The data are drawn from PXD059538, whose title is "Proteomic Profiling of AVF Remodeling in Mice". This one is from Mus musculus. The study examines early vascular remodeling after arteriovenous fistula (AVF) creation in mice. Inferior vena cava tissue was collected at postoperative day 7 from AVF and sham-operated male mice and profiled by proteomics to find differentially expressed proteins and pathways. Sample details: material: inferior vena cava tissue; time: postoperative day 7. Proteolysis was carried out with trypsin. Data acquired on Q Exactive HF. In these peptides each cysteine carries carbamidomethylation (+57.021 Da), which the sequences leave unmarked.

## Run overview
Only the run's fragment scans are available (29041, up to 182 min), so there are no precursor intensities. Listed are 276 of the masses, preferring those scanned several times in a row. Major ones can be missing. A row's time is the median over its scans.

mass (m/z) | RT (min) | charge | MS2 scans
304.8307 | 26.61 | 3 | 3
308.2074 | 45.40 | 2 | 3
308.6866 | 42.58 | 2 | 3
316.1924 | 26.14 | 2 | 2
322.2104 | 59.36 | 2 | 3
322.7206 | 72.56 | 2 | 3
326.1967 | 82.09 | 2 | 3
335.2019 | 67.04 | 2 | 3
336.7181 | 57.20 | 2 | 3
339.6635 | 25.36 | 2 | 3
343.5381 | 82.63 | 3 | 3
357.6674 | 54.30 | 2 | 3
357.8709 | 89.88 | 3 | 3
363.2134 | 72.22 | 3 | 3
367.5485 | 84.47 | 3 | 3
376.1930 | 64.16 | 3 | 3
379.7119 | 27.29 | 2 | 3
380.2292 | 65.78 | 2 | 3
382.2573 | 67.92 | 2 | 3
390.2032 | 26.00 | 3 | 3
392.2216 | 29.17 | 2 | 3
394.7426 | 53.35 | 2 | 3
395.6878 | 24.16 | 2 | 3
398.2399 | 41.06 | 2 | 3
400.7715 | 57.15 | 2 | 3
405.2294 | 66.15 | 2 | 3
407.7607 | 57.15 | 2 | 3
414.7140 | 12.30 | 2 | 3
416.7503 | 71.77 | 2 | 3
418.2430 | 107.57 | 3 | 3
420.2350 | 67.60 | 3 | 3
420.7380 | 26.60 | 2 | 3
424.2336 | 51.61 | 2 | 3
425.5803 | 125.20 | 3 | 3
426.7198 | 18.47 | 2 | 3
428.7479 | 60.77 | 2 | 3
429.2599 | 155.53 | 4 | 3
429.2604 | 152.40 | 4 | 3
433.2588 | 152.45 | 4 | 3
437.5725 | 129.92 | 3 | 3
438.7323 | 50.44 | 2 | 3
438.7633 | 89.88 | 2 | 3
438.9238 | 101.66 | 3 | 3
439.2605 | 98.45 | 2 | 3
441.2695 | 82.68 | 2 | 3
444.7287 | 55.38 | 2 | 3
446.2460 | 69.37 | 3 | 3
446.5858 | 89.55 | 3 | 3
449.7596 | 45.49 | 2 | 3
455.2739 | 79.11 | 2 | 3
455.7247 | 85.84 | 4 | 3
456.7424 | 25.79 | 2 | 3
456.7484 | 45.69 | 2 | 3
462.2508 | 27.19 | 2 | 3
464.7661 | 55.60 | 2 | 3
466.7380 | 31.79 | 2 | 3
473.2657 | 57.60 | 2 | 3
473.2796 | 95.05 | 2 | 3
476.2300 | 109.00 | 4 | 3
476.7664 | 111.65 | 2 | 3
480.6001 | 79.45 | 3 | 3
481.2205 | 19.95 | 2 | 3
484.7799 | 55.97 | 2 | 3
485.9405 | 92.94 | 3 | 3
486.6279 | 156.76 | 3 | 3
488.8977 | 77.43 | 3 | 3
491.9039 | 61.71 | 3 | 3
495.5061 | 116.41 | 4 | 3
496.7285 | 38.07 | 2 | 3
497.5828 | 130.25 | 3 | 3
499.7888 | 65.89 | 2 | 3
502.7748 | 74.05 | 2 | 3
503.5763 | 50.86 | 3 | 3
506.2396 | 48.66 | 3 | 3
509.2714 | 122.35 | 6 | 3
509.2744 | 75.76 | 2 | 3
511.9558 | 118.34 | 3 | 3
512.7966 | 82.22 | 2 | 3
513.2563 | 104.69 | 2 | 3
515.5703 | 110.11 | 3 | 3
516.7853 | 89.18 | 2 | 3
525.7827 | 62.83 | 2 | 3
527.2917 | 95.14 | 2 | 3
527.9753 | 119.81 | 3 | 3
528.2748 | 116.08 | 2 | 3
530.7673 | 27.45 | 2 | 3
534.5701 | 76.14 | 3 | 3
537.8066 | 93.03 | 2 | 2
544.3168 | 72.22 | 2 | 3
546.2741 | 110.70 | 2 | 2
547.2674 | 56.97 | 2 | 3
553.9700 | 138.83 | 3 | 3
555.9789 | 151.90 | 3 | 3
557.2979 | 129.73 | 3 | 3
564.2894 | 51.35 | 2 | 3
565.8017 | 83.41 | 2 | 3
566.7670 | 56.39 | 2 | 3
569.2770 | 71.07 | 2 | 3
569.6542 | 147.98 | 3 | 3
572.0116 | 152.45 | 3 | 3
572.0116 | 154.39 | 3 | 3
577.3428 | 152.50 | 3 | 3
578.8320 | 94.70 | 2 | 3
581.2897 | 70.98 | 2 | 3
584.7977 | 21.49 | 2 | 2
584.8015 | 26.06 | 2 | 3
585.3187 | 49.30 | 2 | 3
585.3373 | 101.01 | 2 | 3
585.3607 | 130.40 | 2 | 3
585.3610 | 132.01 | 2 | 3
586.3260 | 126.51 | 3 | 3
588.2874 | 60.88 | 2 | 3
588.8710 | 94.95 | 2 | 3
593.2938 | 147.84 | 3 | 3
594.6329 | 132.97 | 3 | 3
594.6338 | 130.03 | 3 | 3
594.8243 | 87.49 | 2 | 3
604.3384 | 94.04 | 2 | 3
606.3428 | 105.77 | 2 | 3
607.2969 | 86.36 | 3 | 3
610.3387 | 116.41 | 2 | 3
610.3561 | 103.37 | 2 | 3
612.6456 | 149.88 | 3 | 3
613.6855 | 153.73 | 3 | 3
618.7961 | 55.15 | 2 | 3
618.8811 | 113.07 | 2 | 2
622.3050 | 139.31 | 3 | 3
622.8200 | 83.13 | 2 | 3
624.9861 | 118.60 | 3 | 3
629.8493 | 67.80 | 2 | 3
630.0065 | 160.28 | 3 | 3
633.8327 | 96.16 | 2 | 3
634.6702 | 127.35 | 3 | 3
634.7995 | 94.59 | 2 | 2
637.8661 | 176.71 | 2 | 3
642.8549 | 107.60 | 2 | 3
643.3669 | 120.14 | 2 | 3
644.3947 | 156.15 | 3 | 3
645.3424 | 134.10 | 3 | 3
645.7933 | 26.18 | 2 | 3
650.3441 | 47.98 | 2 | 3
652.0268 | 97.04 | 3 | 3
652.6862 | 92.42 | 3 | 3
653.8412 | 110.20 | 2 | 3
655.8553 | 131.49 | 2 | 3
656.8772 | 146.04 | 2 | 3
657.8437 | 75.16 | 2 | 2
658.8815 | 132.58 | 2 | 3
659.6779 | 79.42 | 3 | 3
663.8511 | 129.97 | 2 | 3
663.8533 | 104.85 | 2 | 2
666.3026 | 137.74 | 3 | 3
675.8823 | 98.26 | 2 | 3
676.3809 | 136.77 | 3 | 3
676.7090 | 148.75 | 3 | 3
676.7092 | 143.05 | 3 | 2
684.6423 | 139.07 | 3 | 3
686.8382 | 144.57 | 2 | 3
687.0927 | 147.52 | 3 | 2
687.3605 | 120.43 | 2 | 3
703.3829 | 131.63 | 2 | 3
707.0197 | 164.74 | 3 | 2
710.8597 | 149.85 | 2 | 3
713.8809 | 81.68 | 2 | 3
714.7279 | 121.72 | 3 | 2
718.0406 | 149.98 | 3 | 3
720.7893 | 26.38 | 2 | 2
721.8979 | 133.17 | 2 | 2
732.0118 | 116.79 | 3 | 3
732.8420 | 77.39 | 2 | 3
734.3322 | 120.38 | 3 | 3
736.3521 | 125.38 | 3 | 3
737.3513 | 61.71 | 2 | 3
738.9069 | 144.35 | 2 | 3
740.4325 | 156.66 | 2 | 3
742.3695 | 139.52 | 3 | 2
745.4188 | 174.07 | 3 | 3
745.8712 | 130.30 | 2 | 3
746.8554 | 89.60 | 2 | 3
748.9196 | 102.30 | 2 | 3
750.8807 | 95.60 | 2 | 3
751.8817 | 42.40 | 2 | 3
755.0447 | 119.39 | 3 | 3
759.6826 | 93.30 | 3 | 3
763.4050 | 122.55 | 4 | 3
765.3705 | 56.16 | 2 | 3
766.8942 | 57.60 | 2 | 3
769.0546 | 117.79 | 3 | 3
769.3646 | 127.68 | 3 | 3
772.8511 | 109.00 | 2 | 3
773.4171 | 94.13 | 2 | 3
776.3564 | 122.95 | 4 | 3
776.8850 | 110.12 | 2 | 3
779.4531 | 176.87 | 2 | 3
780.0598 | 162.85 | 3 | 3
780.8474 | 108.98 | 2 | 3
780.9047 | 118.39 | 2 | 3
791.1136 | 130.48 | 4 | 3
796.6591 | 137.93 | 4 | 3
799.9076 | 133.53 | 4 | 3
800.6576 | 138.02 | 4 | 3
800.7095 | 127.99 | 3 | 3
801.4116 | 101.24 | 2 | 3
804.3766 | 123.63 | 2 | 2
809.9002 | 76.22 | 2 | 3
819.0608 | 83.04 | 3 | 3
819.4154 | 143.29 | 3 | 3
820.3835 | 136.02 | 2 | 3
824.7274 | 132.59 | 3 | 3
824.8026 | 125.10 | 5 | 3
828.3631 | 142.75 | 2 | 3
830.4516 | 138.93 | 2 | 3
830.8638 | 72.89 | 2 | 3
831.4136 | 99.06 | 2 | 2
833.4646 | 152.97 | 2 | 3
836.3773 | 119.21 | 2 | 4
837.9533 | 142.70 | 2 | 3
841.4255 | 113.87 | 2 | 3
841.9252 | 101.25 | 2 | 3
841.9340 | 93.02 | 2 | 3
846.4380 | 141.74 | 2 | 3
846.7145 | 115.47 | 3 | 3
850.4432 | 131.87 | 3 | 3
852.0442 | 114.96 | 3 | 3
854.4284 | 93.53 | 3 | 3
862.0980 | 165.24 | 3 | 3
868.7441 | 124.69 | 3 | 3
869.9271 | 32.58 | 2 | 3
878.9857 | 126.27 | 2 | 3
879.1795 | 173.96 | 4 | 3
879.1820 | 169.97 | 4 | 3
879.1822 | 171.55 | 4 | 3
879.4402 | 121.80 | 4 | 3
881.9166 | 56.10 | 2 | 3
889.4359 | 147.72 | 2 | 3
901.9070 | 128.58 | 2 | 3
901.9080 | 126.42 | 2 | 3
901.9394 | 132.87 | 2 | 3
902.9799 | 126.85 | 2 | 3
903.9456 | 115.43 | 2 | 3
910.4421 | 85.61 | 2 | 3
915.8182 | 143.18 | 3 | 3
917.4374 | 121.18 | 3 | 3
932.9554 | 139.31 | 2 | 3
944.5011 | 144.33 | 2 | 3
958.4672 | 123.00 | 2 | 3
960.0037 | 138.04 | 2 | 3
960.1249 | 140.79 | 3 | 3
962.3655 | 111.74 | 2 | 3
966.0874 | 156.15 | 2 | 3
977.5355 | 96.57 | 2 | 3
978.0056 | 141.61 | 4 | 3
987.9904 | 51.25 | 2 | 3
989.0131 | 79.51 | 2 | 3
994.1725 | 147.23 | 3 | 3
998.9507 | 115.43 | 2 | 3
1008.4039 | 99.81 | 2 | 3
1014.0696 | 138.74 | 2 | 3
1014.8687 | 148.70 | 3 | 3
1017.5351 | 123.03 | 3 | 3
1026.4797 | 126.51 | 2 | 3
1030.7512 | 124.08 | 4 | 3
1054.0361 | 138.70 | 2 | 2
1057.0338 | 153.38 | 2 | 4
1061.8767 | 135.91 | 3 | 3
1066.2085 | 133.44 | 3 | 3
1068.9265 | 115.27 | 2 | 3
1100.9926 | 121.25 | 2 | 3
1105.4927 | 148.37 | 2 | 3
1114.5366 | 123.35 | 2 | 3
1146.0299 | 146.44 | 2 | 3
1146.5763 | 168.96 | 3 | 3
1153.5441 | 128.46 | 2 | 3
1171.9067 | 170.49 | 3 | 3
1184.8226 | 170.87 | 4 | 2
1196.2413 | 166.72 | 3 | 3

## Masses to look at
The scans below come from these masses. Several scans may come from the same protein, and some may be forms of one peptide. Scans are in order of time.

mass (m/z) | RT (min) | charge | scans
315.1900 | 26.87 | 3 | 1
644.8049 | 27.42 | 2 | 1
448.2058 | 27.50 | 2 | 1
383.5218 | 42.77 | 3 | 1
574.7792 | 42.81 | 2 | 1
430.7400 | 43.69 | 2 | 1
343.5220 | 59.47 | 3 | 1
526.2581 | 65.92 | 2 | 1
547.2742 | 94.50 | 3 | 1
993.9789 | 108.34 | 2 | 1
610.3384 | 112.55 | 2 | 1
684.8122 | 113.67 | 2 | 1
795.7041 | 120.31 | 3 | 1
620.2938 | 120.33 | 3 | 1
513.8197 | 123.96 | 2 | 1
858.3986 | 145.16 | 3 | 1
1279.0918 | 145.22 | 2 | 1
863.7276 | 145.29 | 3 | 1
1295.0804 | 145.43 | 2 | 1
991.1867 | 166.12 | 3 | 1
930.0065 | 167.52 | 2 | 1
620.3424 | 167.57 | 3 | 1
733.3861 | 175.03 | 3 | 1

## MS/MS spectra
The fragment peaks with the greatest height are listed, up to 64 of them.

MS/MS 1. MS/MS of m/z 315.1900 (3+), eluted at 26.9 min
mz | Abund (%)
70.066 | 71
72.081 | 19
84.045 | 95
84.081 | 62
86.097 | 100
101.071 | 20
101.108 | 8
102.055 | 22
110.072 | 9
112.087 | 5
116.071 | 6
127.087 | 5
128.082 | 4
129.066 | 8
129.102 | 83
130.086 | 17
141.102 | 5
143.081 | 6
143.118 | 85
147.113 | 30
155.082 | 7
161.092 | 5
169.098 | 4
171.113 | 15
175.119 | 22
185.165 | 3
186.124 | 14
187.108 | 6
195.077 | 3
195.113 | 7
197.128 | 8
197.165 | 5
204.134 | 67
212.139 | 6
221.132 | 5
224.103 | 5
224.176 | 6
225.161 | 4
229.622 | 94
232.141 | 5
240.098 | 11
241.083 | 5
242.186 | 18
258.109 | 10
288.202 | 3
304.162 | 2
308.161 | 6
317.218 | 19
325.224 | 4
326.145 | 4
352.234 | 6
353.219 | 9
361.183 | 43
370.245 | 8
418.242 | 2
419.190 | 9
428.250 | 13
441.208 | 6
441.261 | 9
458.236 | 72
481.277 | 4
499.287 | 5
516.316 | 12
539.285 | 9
Leading candidate: KLQEQLGK
Posterior probability: 99%
Protein: Ribosome-binding protein 1 (Rrbp1, Q99PL5)
Assignments: 84.045: immonium E-H2O | 84.081: immonium K-NH3 | 86.097: immonium L/I | 101.071: immonium Q | 101.108: a1 | 102.055: immonium E | 129.102: y1-H2O | 130.086: y1-NH3 | 147.113: y1 | 186.124: y2-H2O | 187.108: y2-NH3 | 204.134: y2 | 224.176: b2-H2O | 225.161: b2-NH3 | 242.186: b2 | 317.218: y3 | 352.234: b3-H2O | 353.219: b3-NH3 | 370.245: b3 | 428.250: y4-NH3 | 481.277: b4-H2O | 499.287: b4

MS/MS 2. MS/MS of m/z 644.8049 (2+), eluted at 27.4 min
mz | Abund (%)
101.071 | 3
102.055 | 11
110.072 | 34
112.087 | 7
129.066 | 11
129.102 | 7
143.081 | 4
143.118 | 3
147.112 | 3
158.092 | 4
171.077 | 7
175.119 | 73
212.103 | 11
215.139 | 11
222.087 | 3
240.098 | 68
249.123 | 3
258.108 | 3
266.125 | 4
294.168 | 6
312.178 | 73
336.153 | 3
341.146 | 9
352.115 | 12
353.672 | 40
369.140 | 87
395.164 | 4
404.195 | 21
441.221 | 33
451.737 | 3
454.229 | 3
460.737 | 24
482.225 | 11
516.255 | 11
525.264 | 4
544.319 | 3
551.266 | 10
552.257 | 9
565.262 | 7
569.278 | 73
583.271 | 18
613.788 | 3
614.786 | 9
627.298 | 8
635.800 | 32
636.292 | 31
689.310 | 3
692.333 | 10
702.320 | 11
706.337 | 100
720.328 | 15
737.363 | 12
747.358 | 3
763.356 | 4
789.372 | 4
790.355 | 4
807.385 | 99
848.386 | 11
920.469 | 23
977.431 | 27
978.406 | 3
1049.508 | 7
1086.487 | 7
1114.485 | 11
Leading candidate: (pyro)-QQELTHQEHR
Posterior probability: 99%
Protein: Vinculin (Vcl, Q64727)
Assignments: 101.071: immonium Q | 102.055: immonium E | 110.072: immonium H | 112.087: immonium R-NH3 | 158.092: y1-NH3 | 175.119: y1 | 212.103: a2 | 215.139: LT internal | 222.087: b2-H2O | 240.098: b2 | 258.108: QE internal | 266.125: HQ internal | 294.168: y2-H2O | 312.178: y2 | 341.146: a3 | 352.115: b3-NH3 | 353.672: y5++ | 369.140: b3 | 395.164: HQE internal | 404.195: y6++ | 441.221: y3 | 451.737: y7-H2O++ | 454.229: a4 | 460.737: y7++ | 482.225: b4 | 516.255: y8-H2O++ | 525.264: y8++ | 551.266: y4-H2O | 552.257: y4-NH3 | 565.262: b5-H2O | 569.278: y4 | 583.271: b5 | 635.800: prec-H2O++ | 636.292: prec-NH3++ | 689.310: y5-NH3 | 692.333: a6 | 702.320: b6-H2O | 706.337: y5 | 720.328: b6 | 789.372: y6-H2O | 790.355: y6-NH3 | 807.385: y6 | 848.386: b7 | 920.469: y7 | 977.431: b8 | 1049.508: y8 | 1114.485: b9

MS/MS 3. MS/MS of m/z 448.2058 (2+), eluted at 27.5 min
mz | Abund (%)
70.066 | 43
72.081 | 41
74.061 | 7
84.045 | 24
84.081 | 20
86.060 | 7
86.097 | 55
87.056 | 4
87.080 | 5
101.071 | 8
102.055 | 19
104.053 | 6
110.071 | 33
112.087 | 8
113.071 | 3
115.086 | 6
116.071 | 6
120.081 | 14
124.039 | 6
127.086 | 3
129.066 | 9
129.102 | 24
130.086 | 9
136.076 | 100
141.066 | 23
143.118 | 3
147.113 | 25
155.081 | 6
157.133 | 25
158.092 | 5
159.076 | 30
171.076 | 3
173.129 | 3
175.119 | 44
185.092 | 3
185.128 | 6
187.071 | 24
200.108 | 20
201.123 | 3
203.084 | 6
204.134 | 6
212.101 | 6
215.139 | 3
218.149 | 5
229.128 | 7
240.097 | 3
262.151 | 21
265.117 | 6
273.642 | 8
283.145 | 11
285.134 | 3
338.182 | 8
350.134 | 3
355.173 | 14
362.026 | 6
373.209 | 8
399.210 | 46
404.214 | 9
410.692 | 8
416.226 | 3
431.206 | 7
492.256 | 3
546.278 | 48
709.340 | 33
Leading candidate: GEYFHSR
Posterior probability: 99%
Protein: Flavin-containing monooxygenase 1 (Fmo1, P50285)
Assignments: 84.045: immonium E-H2O | 102.055: immonium E | 110.071: immonium H | 112.087: immonium R-NH3 | 120.081: immonium F | 136.076: immonium Y | 158.092: y1-NH3 | 159.076: a2 | 175.119: y1 | 187.071: b2 | 262.151: y2 | 273.642: y4++ | 285.134: FH internal | 350.134: b3 | 355.173: y5++ | 399.210: y3 | 410.692: y6-H2O++ | 546.278: y4 | 709.340: y5

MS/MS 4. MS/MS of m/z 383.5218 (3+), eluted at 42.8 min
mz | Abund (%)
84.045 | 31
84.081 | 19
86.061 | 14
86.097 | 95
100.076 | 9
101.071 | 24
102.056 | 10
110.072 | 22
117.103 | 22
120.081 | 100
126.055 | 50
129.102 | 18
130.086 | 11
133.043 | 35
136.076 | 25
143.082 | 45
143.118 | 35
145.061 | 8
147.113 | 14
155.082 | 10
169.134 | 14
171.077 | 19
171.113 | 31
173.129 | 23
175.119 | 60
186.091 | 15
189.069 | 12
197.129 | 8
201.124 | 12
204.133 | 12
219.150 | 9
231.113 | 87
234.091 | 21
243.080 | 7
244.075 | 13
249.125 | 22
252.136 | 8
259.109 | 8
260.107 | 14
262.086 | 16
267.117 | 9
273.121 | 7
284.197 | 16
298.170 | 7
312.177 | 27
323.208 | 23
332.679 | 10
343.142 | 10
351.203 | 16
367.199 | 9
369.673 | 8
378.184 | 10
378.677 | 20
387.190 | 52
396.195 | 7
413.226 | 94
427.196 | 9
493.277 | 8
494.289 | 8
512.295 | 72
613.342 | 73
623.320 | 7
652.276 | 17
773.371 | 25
Leading candidate: EFVCTVTHR
Posterior probability: 99%
Protein: Immunoglobulin heavy constant mu (Ighm, P01872)
Assignments: 84.045: immonium E-H2O | 102.056: a1 | 110.072: immonium H | 120.081: immonium F | 133.043: immonium C(cam) | 175.119: y1 | 249.125: a2 | 259.109: b2-H2O | 298.170: y5-H2O++ | 312.177: y2 | 378.184: y6-H2O++ | 378.677: y6-NH3++ | 387.190: y6++ | 396.195: y3-NH3 | 413.226: y3 | 494.289: y4-H2O | 512.295: y4 | 613.342: y5 | 773.371: y6

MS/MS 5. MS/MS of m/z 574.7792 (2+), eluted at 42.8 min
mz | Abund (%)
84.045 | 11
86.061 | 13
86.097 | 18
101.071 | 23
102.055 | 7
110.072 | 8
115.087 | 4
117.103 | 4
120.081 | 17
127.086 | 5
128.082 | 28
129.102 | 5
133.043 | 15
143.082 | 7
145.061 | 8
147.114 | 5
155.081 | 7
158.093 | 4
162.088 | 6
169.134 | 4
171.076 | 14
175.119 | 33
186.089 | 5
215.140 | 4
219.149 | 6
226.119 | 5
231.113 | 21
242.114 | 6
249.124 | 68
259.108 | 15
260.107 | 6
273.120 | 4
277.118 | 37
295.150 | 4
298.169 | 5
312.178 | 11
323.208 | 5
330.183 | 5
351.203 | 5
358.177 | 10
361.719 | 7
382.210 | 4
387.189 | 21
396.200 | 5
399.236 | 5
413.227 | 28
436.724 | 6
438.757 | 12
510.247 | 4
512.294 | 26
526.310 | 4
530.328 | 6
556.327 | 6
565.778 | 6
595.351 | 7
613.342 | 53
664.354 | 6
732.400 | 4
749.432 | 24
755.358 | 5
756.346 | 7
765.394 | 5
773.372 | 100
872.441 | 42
The same neutral mass as scan 4, in a different charge state and at about the same time. Recurring here: scan 4's y1, y2, y3, y4, y5, y6 and y6++.
Leading candidate: EFVCTVTHR
Posterior probability: 99%
Protein: Immunoglobulin heavy constant mu (Ighm, P01872)
Assignments: 84.045: immonium E-H2O | 102.055: a1 | 110.072: immonium H | 120.081: immonium F | 133.043: immonium C(cam) | 158.093: y1-NH3 | 175.119: y1 | 249.124: a2 | 259.108: b2-H2O | 260.107: VC internal | 277.118: b2 | 295.150: y2-NH3 | 298.169: y5-H2O++ | 312.178: y2 | 358.177: b3-H2O | 387.189: y6++ | 396.200: y3-NH3 | 413.227: y3 | 436.724: y7++ | 512.294: y4 | 565.778: prec-H2O++ | 613.342: y5 | 755.358: y6-H2O | 756.346: y6-NH3 | 773.372: y6 | 872.441: y7

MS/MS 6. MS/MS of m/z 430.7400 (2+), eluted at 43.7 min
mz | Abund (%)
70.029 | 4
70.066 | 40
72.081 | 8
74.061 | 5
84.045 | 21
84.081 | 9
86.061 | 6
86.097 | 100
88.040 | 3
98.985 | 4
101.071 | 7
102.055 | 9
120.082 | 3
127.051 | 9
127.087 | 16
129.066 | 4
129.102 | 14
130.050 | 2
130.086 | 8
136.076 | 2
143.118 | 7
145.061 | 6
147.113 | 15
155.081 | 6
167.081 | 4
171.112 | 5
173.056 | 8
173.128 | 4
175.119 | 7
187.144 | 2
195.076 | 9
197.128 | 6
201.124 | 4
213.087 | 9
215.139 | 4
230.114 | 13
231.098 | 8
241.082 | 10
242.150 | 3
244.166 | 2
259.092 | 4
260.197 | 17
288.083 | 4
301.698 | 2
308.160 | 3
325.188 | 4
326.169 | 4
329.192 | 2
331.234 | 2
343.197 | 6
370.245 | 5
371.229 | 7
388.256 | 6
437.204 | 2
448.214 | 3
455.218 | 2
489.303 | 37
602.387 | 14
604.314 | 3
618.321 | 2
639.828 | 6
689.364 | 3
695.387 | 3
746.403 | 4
Leading candidate: EEITQLK
Posterior probability: 99%
Protein: Ribosome-binding protein 1 (Rrbp1, Q99PL5)
Assignments: 74.061: immonium T | 84.045: immonium E-H2O | 84.081: immonium K-NH3 | 86.097: immonium L/I | 101.071: immonium Q | 102.055: a1 | 129.102: y1-H2O | 130.086: y1-NH3 | 147.113: y1 | 187.144: IT-CO internal | 197.128: IT-H2O internal | 215.139: IT internal | 230.114: TQ internal | 231.098: a2 | 241.082: b2-H2O | 242.150: QL internal | 259.092: b2 | 260.197: y2 | 301.698: y5++ | 325.188: ITQ-H2O internal | 343.197: ITQ internal | 370.245: y3-H2O | 371.229: y3-NH3 | 388.256: y3 | 455.218: b4-H2O | 489.303: y4 | 602.387: y5

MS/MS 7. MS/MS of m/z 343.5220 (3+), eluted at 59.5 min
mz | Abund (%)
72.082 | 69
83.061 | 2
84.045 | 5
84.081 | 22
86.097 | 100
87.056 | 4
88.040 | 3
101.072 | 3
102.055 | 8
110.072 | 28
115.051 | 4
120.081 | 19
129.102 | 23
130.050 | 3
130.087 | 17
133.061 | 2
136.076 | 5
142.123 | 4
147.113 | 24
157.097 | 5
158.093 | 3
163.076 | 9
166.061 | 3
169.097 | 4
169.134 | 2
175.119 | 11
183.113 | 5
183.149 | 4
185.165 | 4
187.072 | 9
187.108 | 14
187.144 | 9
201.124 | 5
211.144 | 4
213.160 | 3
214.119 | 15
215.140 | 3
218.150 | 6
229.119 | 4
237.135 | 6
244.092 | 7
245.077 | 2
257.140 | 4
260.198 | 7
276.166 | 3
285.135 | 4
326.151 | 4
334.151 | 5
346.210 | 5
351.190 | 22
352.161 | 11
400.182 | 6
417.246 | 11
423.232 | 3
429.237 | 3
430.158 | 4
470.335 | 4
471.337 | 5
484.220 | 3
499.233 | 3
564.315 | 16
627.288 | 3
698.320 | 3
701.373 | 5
Leading candidate: LDVHFAGAAK
Posterior probability: 99%
Protein: Filamin-C (Flnc, Q8VHX6)
Assignments: 72.082: immonium V | 84.081: immonium K-NH3 | 86.097: immonium L/I | 88.040: immonium D | 110.072: immonium H | 120.081: immonium F | 129.102: y1-H2O | 130.087: y1-NH3 | 147.113: y1 | 201.124: a2 | 218.150: y2 | 229.119: b2 | 237.135: VH internal | 257.140: HF-CO internal | 285.135: HF internal | 346.210: y4 | 351.190: y7++ | 352.161: DVH internal | 417.246: y5 | 499.233: DVHF internal | 564.315: y6 | 701.373: y7

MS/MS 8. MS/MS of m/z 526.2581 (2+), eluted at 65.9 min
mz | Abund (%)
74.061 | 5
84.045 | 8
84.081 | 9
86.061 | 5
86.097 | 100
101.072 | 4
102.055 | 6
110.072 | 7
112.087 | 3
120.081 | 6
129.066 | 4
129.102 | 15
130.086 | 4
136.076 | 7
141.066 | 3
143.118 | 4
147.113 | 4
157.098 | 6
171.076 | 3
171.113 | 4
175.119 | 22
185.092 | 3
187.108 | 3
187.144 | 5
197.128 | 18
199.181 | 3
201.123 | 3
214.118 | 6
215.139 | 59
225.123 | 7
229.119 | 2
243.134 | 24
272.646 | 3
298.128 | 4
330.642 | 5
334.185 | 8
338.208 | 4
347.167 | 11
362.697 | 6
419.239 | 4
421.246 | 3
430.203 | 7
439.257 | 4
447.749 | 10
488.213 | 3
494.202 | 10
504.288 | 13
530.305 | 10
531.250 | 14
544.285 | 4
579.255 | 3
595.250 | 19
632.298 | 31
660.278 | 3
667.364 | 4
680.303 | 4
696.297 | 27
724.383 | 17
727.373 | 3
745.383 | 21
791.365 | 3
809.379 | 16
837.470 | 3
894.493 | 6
Leading candidate: ELLTTM(ox)GDR
Posterior probability: 99%
Protein: Myosin regulatory light polypeptide 9 (Myl9, Q9CQ19) (or a close relative)
Assignments: 74.061: immonium T | 84.045: immonium E-H2O | 86.097: immonium L/I | 102.055: a1 | 112.087: immonium R-NH3 | 175.119: y1 | 215.139: a2 | 225.123: b2-H2O | 243.134: b2 | 298.128: y5++ | 338.208: b3-H2O | 347.167: y3 | 430.203: y4-CH4SO | 439.257: b4-H2O | 494.202: y4 | 531.250: y5-CH4SO | 595.250: y5 | 632.298: y6-CH4SO | 696.297: y6 | 745.383: y7-CH4SO | 791.365: y7-H2O | 809.379: y7

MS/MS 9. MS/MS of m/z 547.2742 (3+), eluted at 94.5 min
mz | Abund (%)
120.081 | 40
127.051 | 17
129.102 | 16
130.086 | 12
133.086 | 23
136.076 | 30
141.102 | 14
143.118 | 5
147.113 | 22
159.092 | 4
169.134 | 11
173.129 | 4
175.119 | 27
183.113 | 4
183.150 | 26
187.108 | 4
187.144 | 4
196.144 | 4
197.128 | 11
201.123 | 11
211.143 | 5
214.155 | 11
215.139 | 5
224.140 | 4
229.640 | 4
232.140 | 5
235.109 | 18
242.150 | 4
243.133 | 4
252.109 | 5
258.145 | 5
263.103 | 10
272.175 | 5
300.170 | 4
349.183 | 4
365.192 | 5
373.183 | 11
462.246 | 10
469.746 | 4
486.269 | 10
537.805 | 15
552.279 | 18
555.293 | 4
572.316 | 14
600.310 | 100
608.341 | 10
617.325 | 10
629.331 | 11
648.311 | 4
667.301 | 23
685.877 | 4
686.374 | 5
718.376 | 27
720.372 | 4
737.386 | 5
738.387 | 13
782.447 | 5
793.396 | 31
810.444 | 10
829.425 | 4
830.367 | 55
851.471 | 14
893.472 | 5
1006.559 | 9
Leading candidate: RDTINPLYDETFR
Posterior probability: 99%
Protein: Synaptotagmin-like protein 4 (Sytl4, Q9R0Q1)
Assignments: 120.081: immonium F | 136.076: immonium Y | 175.119: y1 | 349.183: b6++ | 373.183: b3 | 486.269: b4 | 552.279: y4 | 572.316: a5 | 600.310: b5 | 667.301: y5 | 782.447: a7 | 810.444: b7 | 830.367: y6

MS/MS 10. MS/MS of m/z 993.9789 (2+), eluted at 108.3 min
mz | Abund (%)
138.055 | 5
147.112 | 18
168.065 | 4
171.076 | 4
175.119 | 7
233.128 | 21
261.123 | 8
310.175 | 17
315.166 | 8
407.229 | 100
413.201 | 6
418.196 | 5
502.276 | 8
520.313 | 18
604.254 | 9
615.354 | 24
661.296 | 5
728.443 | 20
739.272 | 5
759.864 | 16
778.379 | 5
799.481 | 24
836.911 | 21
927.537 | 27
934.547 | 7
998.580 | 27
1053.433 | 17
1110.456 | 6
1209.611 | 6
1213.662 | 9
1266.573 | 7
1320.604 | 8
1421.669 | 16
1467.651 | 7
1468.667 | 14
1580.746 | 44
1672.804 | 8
Leading candidate: KGEPGPPDCDGPLFLPYK
Posterior probability: 90%
Protein: Ribosome-binding protein 1 (Rrbp1, Q99PL5)
Assignments: 147.112: y1 | 233.128: PY-CO internal | 261.123: PY internal | 310.175: y2 | 315.166: b3 | 407.229: y3 | 520.313: y4 | 604.254: b12++ | 759.864: y13++ | 778.379: b8 | 836.911: y15++ | 934.547: y8 | 1053.433: b10 | 1110.456: b11 | 1209.611: y10 | 1320.604: b13 | 1421.669: y12 | 1467.651: b14 | 1580.746: b15 | 1672.804: y15

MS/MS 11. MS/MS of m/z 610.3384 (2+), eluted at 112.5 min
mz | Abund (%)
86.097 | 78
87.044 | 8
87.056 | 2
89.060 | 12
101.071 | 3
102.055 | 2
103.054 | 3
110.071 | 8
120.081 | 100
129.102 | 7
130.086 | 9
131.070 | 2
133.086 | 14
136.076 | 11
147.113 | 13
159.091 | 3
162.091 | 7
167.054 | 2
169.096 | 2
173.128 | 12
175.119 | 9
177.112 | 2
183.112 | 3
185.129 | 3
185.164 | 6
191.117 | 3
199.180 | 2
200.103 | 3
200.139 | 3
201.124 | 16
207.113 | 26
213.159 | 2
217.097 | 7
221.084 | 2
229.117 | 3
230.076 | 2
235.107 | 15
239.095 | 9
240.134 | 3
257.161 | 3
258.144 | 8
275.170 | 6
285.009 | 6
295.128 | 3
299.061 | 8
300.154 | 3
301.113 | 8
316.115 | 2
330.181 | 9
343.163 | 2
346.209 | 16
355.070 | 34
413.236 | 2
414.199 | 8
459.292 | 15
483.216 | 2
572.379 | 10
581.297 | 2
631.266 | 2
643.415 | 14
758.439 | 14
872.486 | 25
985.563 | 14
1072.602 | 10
Leading candidate: FSLNDALLAQK
Posterior probability: 99%
Protein: Interferon gamma inducible protein 47 (Ifi47, Q99M59)
Assignments: 86.097: immonium L/I | 87.056: immonium N | 101.071: immonium Q | 120.081: immonium F | 129.102: y1-H2O | 130.086: y1-NH3 | 147.113: y1 | 173.128: SL-CO internal | 183.112: SL-H2O internal | 185.129: AL internal | 200.103: AQ internal | 201.124: SL internal | 207.113: a2 | 217.097: b2-H2O | 230.076: ND internal | 235.107: b2 | 257.161: y2-H2O | 258.144: y2-NH3 | 275.170: y2 | 300.154: DAL internal | 301.113: NDA internal | 330.181: b3-H2O | 343.163: LND internal | 346.209: y3 | 414.199: LNDA internal | 459.292: y4 | 572.379: y5 | 631.266: b6-NH3 | 643.415: y6 | 758.439: y7 | 872.486: y8 | 985.563: y9 | 1072.602: y10

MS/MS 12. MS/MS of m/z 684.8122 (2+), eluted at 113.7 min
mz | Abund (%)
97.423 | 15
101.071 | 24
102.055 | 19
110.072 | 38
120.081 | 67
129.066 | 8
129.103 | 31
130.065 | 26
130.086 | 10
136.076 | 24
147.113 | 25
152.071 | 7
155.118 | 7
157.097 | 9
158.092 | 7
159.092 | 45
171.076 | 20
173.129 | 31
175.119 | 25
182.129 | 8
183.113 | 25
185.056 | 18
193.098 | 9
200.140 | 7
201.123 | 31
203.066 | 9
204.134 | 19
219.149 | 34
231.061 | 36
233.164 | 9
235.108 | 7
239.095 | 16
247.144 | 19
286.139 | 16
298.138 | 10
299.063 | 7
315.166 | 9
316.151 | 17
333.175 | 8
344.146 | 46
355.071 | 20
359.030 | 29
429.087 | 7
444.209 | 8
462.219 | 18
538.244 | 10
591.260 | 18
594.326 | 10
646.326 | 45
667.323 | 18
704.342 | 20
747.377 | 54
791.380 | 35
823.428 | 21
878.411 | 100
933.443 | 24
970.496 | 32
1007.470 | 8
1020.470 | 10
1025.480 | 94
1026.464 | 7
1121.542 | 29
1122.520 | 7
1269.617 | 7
Leading candidate: DDIFSSLEEEGK
Posterior probability: 99%
Protein: Emerin (Emd, O08579)
Assignments: 102.055: immonium E | 120.081: immonium F | 129.103: y1-H2O | 130.086: y1-NH3 | 147.113: y1 | 173.129: SL-CO internal | 183.113: SL-H2O internal | 201.123: SL internal | 203.066: a2 | 204.134: y2 | 231.061: b2 | 235.108: FS internal | 315.166: y3-H2O | 316.151: a3 | 333.175: y3 | 344.146: b3 | 444.209: y4-H2O | 462.219: y4 | 591.260: y5 | 704.342: y6 | 791.380: y7 | 878.411: y8 | 1007.470: y9-H2O | 1025.480: y9 | 1121.542: y10-NH3

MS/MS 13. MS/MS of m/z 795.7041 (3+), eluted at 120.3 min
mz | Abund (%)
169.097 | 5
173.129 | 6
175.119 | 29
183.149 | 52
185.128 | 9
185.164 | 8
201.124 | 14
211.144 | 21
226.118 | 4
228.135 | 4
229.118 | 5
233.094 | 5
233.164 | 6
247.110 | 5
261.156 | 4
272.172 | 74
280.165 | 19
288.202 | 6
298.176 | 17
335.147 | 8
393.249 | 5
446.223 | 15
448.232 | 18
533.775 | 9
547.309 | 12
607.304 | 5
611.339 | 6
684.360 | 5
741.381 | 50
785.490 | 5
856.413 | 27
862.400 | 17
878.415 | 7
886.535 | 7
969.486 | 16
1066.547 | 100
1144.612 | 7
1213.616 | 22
Leading candidate: not identified

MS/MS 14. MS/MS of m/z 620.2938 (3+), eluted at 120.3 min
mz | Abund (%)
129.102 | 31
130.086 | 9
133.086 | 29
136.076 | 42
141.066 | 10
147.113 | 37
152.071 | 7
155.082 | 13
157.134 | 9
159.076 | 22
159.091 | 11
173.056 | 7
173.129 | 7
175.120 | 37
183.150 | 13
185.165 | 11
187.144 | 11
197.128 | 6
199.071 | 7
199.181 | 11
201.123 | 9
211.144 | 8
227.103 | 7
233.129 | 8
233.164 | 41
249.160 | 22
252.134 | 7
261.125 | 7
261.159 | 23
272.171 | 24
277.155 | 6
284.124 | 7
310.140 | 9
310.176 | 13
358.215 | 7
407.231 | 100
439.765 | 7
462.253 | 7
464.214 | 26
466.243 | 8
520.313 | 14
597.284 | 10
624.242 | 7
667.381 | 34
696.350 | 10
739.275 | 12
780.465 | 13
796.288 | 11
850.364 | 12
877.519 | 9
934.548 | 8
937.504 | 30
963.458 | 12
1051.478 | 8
Against scan 10, the neutral mass is about 128.08 Da lighter. The peaks in common include that scan's y1, y2, y3, y4 and y8.
Leading candidate: GEPGPPDCDGPLFLPYK
Posterior probability: 98%
Protein: Ribosome-binding protein 1 (Rrbp1, Q99PL5)
Assignments: 129.102: y1-H2O | 130.086: y1-NH3 | 136.076: immonium Y | 147.113: y1 | 159.076: a2 | 252.134: PGP internal | 284.124: b3 | 310.140: PPD internal | 310.176: y2 | 358.215: PLF internal | 407.231: y3 | 464.214: PGPPD internal | 520.313: y4 | 624.242: PGPPDC internal | 667.381: y5 | 780.465: y6 | 877.519: y7 | 934.548: y8

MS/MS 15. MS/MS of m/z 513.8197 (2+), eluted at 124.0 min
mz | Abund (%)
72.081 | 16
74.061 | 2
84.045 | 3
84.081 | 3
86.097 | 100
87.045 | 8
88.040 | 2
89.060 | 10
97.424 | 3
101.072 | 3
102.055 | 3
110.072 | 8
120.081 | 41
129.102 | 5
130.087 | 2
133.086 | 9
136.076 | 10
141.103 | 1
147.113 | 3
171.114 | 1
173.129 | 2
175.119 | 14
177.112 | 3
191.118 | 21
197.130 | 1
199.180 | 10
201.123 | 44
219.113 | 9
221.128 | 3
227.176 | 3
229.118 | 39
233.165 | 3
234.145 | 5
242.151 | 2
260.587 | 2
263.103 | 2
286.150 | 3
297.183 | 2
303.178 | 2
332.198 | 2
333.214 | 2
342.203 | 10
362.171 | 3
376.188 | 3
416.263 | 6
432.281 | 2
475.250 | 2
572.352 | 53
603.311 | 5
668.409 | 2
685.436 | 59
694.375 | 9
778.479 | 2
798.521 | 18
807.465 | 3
Leading candidate: DLILGVLQR
Posterior probability: 99%
Protein: Synaptotagmin-like protein 4 (Sytl4, Q9R0Q1)
Assignments: 72.081: immonium V | 84.045: immonium Q-NH3 | 86.097: immonium L/I | 88.040: a1 | 101.072: immonium Q | 171.114: LG internal | 175.119: y1 | 199.180: LI-CO internal | 201.123: a2 | 227.176: LI internal | 229.118: b2 | 242.151: LQ internal | 286.150: y2-NH3 | 303.178: y2 | 342.203: b3 | 416.263: y3 | 572.352: y5 | 668.409: y6-NH3 | 685.436: y6 | 798.521: y7
Looks chimeric with: AFLFDVVSK, 2+, precursor 513.29. Ions: 147.113: y1 | 219.113: b2 | 234.145: y2 | 332.198: b3 | 333.214: y3 | 432.281: y4 | 694.375: y6 | 807.465: y7

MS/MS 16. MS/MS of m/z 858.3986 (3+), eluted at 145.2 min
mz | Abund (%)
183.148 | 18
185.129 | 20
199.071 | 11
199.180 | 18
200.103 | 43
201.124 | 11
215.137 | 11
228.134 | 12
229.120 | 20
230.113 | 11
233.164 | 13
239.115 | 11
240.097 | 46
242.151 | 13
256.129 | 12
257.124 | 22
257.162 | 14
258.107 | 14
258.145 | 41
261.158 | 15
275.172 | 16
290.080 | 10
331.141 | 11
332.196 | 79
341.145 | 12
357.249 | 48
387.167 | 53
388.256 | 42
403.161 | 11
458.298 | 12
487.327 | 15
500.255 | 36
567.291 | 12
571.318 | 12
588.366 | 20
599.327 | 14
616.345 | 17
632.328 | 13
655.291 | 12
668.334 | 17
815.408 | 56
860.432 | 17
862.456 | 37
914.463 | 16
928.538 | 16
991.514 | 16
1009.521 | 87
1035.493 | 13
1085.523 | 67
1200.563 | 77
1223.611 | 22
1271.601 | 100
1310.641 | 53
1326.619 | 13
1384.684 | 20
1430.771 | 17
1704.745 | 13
Leading candidate: AQMQEAM(ox)TQEVSDVFSDTTTPIK
Posterior probability: 80%
Alternatives: AQM(ox)QEAMTQEVSDVFSDTTTPIK (confidence 10%)
Same sequence; the site is what is uncertain.
Protein: Vinculin (Vcl, Q64727)
Assignments, assuming the first: 200.103: b2 | 331.141: b3 | 357.249: y3 | 458.298: y4 | 862.456: y8 | 991.514: y9-H2O | 1009.521: y9 | 1223.611: y11 | 1310.641: y12

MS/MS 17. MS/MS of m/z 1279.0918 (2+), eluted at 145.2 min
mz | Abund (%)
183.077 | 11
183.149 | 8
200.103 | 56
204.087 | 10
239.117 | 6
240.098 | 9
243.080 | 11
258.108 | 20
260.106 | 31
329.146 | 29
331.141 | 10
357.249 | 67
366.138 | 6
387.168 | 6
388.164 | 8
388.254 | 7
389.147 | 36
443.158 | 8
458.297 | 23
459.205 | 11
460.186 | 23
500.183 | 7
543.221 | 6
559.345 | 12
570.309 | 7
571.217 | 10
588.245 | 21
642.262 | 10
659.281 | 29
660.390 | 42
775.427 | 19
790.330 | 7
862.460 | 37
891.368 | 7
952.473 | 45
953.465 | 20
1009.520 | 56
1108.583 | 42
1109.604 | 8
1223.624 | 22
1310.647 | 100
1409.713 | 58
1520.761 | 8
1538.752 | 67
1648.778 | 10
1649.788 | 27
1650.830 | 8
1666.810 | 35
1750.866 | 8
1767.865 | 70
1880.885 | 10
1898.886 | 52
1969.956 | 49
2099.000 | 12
Leading candidate: AQMQEAMTQEVSDVFSDTTTPIK
Posterior probability: 99%
Protein: Vinculin (Vcl, Q64727)
Assignments: 183.077: b2-NH3 | 200.103: b2 | 240.098: QE-H2O internal | 258.108: QE internal | 260.106: QM internal | 329.146: QEA internal | 331.141: b3 | 357.249: y3 | 388.164: QMQ internal | 389.147: MQE internal | 458.297: y4 | 459.205: b4 | 460.186: MQEA internal | 559.345: y5 | 571.217: b5-NH3 | 588.245: b5 | 642.262: b6-NH3 | 659.281: b6 | 660.390: y6 | 775.427: y7 | 790.330: b7 | 862.460: y8 | 891.368: b8 | 1009.520: y9 | 1108.583: y10 | 1223.624: y11 | 1310.647: y12 | 1409.713: y13 | 1520.761: y14-H2O | 1538.752: y14 | 1648.778: y15-H2O | 1649.788: y15-NH3 | 1666.810: y15 | 1750.866: y16-NH3 | 1767.865: y16 | 1880.885: y17-H2O | 1898.886: y17 | 1969.956: y18 | 2099.000: y19

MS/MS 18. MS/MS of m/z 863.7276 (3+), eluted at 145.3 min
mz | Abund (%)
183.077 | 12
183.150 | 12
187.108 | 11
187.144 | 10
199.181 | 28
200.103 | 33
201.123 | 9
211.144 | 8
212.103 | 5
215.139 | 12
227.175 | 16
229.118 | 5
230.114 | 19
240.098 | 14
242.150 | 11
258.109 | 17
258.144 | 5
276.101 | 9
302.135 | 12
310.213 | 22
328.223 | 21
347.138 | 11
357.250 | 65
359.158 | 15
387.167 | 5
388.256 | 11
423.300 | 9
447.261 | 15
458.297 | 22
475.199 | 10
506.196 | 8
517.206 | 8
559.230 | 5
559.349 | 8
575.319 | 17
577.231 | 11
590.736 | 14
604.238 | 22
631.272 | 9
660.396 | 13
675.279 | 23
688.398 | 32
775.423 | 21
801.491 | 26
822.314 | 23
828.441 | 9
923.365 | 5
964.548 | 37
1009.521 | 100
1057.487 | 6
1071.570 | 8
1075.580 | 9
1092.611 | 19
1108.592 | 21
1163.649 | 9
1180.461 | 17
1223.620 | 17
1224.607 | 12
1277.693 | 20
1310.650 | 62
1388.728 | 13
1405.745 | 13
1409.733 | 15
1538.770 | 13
Against scan 17, the neutral mass is about 31.99 Da heavier. Recurring here: that scan's y6, y7, y9, y10, y11, y12, y13 and y14. Moved by the same mass: that scan's b7 to 822.314, b8 to 923.365.
Leading candidate: AQM(ox)QEAM(ox)TQEVSDVFSDTTTPIK
Posterior probability: 99%
Protein: Vinculin (Vcl, Q64727)
Assignments: 183.077: b2-NH3 | 183.150: PI-CO internal | 187.108: VS internal | 200.103: b2 | 201.123: EV-CO internal | 211.144: PI internal | 212.103: TQ-H2O internal | 229.118: EV internal | 230.114: TQ internal | 240.098: QE-H2O internal | 258.109: QE internal | 276.101: QM(ox) internal | 302.135: VSD internal | 347.138: b3 | 357.250: y3 | 359.158: TQE internal | 458.297: y4 | 475.199: b4 | 506.196: M(ox)TQE internal | 559.349: y5 | 604.238: b5 | 660.396: y6 | 675.279: b6 | 775.423: y7 | 822.314: b7 | 923.365: b8 | 1009.521: y9 | 1108.592: y10 | 1180.461: b10 | 1223.620: y11 | 1310.650: y12 | 1409.733: y13 | 1538.770: y14
Looks chimeric with: IITITGTQDQIQNAQYLLQNSVK, 3+, precursor 863.80. Ions: 227.175: b2 | 328.223: b3 | 447.261: y4 | 575.319: y5 | 688.398: y6 | 801.491: y7 | 964.548: y8 | 1071.570: b10 | 1092.611: y9 | 1163.649: y10 | 1277.693: y11 | 1405.745: y12

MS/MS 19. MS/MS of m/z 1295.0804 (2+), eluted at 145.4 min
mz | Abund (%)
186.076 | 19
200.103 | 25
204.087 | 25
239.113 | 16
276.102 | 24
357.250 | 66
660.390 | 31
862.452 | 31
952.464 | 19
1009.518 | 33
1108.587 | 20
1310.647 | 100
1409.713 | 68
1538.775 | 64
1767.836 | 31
Same neutral mass as scan 18, in a different charge state and at about the same time. Shared peaks include scan 18's b2, y3, y6, y9, y10, y12 and y13.
Leading candidate: AQM(ox)QEAM(ox)TQEVSDVFSDTTTPIK
Posterior probability: 90%
Protein: Vinculin (Vcl, Q64727)
Assignments: 200.103: b2 | 276.102: QM(ox) internal | 357.250: y3 | 660.390: y6 | 862.452: y8 | 1009.518: y9 | 1108.587: y10 | 1310.647: y12 | 1409.713: y13

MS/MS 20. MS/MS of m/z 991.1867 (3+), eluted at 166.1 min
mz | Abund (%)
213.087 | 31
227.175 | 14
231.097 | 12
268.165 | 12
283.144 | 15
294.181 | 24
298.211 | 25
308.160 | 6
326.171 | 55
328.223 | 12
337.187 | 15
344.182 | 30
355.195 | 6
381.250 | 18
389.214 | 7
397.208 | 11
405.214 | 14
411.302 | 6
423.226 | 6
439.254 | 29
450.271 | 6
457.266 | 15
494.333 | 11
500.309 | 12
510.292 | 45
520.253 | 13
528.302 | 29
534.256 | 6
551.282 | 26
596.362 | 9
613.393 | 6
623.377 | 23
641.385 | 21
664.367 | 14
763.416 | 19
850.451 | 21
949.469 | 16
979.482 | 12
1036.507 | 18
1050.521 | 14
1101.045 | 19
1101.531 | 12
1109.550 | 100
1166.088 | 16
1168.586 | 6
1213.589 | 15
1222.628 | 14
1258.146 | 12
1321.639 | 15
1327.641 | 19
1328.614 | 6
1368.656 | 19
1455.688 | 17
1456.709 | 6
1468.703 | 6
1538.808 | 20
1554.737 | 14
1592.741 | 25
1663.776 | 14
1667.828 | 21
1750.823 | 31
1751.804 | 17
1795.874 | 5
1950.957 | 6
Leading candidate: ETLLALLPGLSISAHQNYAEWLQEFK
Posterior probability: 99%
Protein: Ribosome-binding protein 1 (Rrbp1, Q99PL5)
Assignments: 213.087: b2-H2O | 227.175: LL internal | 231.097: b2 | 268.165: LPG internal | 294.181: y2 | 298.211: LLA internal | 326.171: b3-H2O | 328.223: TLL internal | 344.182: b3 | 355.195: PGLS internal | 381.250: LLPG internal | 405.214: y3-H2O | 423.226: y3 | 439.254: b4-H2O | 457.266: b4 | 500.309: a5 | 510.292: b5-H2O | 528.302: b5 | 534.256: y4-NH3 | 551.282: y4 | 613.393: a6 | 623.377: b6-H2O | 641.385: b6 | 664.367: y5 | 850.451: y6 | 979.482: y7 | 1050.521: y8 | 1101.045: y19-NH3++ | 1109.550: y19++ | 1166.088: y20++ | 1213.589: y9 | 1222.628: y21++ | 1258.146: y22++ | 1327.641: y10 | 1455.688: y11 | 1592.741: y12 | 1663.776: y13 | 1750.823: y14 | 1950.957: y16
Looks chimeric with: YFDSFGDLSSASAIMGNAK, 2+, precursor 990.96. Ions: 389.214: y4 | 520.253: y5 | 1036.507: y11 | 1321.639: y14 | 1468.703: y15

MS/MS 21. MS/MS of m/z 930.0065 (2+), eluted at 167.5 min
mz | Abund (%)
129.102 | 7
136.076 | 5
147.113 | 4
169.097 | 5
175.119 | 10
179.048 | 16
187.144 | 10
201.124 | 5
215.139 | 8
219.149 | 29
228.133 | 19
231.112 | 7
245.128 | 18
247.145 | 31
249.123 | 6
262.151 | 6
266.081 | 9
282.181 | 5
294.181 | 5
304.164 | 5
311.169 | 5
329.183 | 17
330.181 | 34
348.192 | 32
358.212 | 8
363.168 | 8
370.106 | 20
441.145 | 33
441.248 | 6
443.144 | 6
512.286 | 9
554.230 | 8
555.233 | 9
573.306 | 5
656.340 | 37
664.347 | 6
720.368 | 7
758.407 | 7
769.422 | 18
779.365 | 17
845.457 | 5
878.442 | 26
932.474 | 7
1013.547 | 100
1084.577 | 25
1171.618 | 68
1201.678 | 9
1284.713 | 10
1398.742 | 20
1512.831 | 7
Leading candidate: VFTLNLSAPFISQFFK
Posterior probability: 99%
Protein: Adenosine kinase (Adk, P55264)
Assignments: 129.102: y1-H2O | 147.113: y1 | 169.097: AP internal | 187.144: TL-CO internal | 201.124: LS internal | 215.139: TL internal | 219.149: a2 | 228.133: LN internal | 231.112: FT-H2O internal | 245.128: PF internal | 247.145: b2 | 249.123: FT internal | 294.181: y2 | 329.183: TLN internal | 330.181: b3-H2O | 348.192: b3 | 358.212: PFI internal | 363.168: SQF internal | 441.248: y3 | 573.306: PFISQ internal | 656.340: y5 | 720.368: PFISQF internal | 758.407: b7-NH3 | 769.422: y6 | 1013.547: y8 | 1084.577: y9 | 1171.618: y10 | 1284.713: y11 | 1398.742: y12

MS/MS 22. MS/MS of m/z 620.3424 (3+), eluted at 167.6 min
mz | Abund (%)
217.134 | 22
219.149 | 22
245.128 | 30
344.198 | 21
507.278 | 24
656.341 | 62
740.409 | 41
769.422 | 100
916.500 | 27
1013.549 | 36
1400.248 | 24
Same neutral mass as scan 21, in a different charge state and at about the same time. The peaks in common include that scan's y5, y6 and y8.
Leading candidate: VFTLNLSAPFISQFFK
Posterior probability: 90%
Protein: Adenosine kinase (Adk, P55264)
Assignments: 217.134: PF-CO internal | 219.149: a2 | 245.128: PF internal | 507.278: y8++ | 656.341: y5 | 769.422: y6 | 916.500: y7 | 1013.549: y8

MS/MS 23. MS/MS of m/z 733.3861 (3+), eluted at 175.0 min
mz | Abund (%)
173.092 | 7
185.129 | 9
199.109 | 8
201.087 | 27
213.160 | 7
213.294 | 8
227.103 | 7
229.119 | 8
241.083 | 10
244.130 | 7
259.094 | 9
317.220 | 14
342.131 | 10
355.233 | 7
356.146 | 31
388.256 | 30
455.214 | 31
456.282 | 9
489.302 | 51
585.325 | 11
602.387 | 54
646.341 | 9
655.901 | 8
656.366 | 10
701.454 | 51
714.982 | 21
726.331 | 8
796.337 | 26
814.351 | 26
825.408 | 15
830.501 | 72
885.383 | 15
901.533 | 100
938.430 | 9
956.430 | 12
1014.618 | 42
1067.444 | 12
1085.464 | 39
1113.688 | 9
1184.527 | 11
Leading candidate: EETPEEVAAEVLAEVITAAVK
Posterior probability: 99%
Protein: A-kinase anchor protein 8 (Akap8, Q9DBR0)
Assignments: 173.092: TA internal | 185.129: LA internal | 199.109: TP internal | 201.087: AE internal | 213.160: VL internal | 227.103: PE internal | 229.119: EV internal | 241.083: b2-H2O | 244.130: TAA internal | 259.094: b2 | 317.220: y3 | 342.131: b3-H2O | 356.146: PEE internal | 388.256: y4 | 455.214: PEEV internal | 489.302: y5 | 602.387: y6 | 701.454: y7 | 796.337: b7-H2O | 814.351: b7 | 830.501: y8 | 885.383: b8 | 901.533: y9 | 956.430: b9 | 1014.618: y10 | 1067.444: b10-H2O | 1085.464: b10 | 1113.688: y11 | 1184.527: b11

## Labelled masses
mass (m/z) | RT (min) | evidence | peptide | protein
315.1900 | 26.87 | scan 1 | KLQEQLGK | Rrbp1
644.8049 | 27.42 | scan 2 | (pyro)-QQELTHQEHR | Vcl
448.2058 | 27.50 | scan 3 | GEYFHSR | Fmo1
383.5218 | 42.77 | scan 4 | EFVCTVTHR | Ighm
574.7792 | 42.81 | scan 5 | EFVCTVTHR | Ighm
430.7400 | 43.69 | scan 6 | EEITQLK | Rrbp1
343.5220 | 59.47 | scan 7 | LDVHFAGAAK | Flnc
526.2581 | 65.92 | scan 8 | ELLTTM(ox)GDR | Myl9 (or a close relative)
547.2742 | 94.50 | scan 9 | RDTINPLYDETFR | Sytl4
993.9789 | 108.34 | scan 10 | KGEPGPPDCDGPLFLPYK | Rrbp1
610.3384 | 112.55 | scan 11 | FSLNDALLAQK | Ifi47
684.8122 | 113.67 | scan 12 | DDIFSSLEEEGK | Emd
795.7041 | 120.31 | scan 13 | unknown | -
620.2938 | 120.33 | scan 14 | GEPGPPDCDGPLFLPYK | Rrbp1
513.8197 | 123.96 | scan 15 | DLILGVLQR | Sytl4
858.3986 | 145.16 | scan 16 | AQMQEAM(ox)TQEVSDVFSDTTTPIK (site uncertain) | Vcl
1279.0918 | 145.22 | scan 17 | AQMQEAMTQEVSDVFSDTTTPIK | Vcl
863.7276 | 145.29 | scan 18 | AQM(ox)QEAM(ox)TQEVSDVFSDTTTPIK | Vcl
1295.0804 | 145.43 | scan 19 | AQM(ox)QEAM(ox)TQEVSDVFSDTTTPIK | Vcl
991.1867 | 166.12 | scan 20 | ETLLALLPGLSISAHQNYAEWLQEFK | Rrbp1
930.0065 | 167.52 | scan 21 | VFTLNLSAPFISQFFK | Adk
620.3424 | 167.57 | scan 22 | VFTLNLSAPFISQFFK | Adk
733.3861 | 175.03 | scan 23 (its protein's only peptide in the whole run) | EETPEEVAAEVLAEVITAAVK | Akap8 (rests on one peptide)

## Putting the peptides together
- Scans 1, 6, 10, 14 and 20: 5 peptides of Ribosome-binding protein 1 (Rrbp1, Q99PL5). These scans cover residues 837-854, 1265-1290, 1539-1545 and 1585-1592 of its 1605 residues.
- Scans 2, 16, 17, 18 and 19: 2 peptides of Vinculin (Vcl, Q64727). These scans cover residues 179-188 and 585-607 of its 1066 residues.
- Scans 9 and 15: 2 peptides of Synaptotagmin-like protein 4 (Sytl4, Q9R0Q1). These scans cover residues 16-24 and 419-431 of its 673 residues.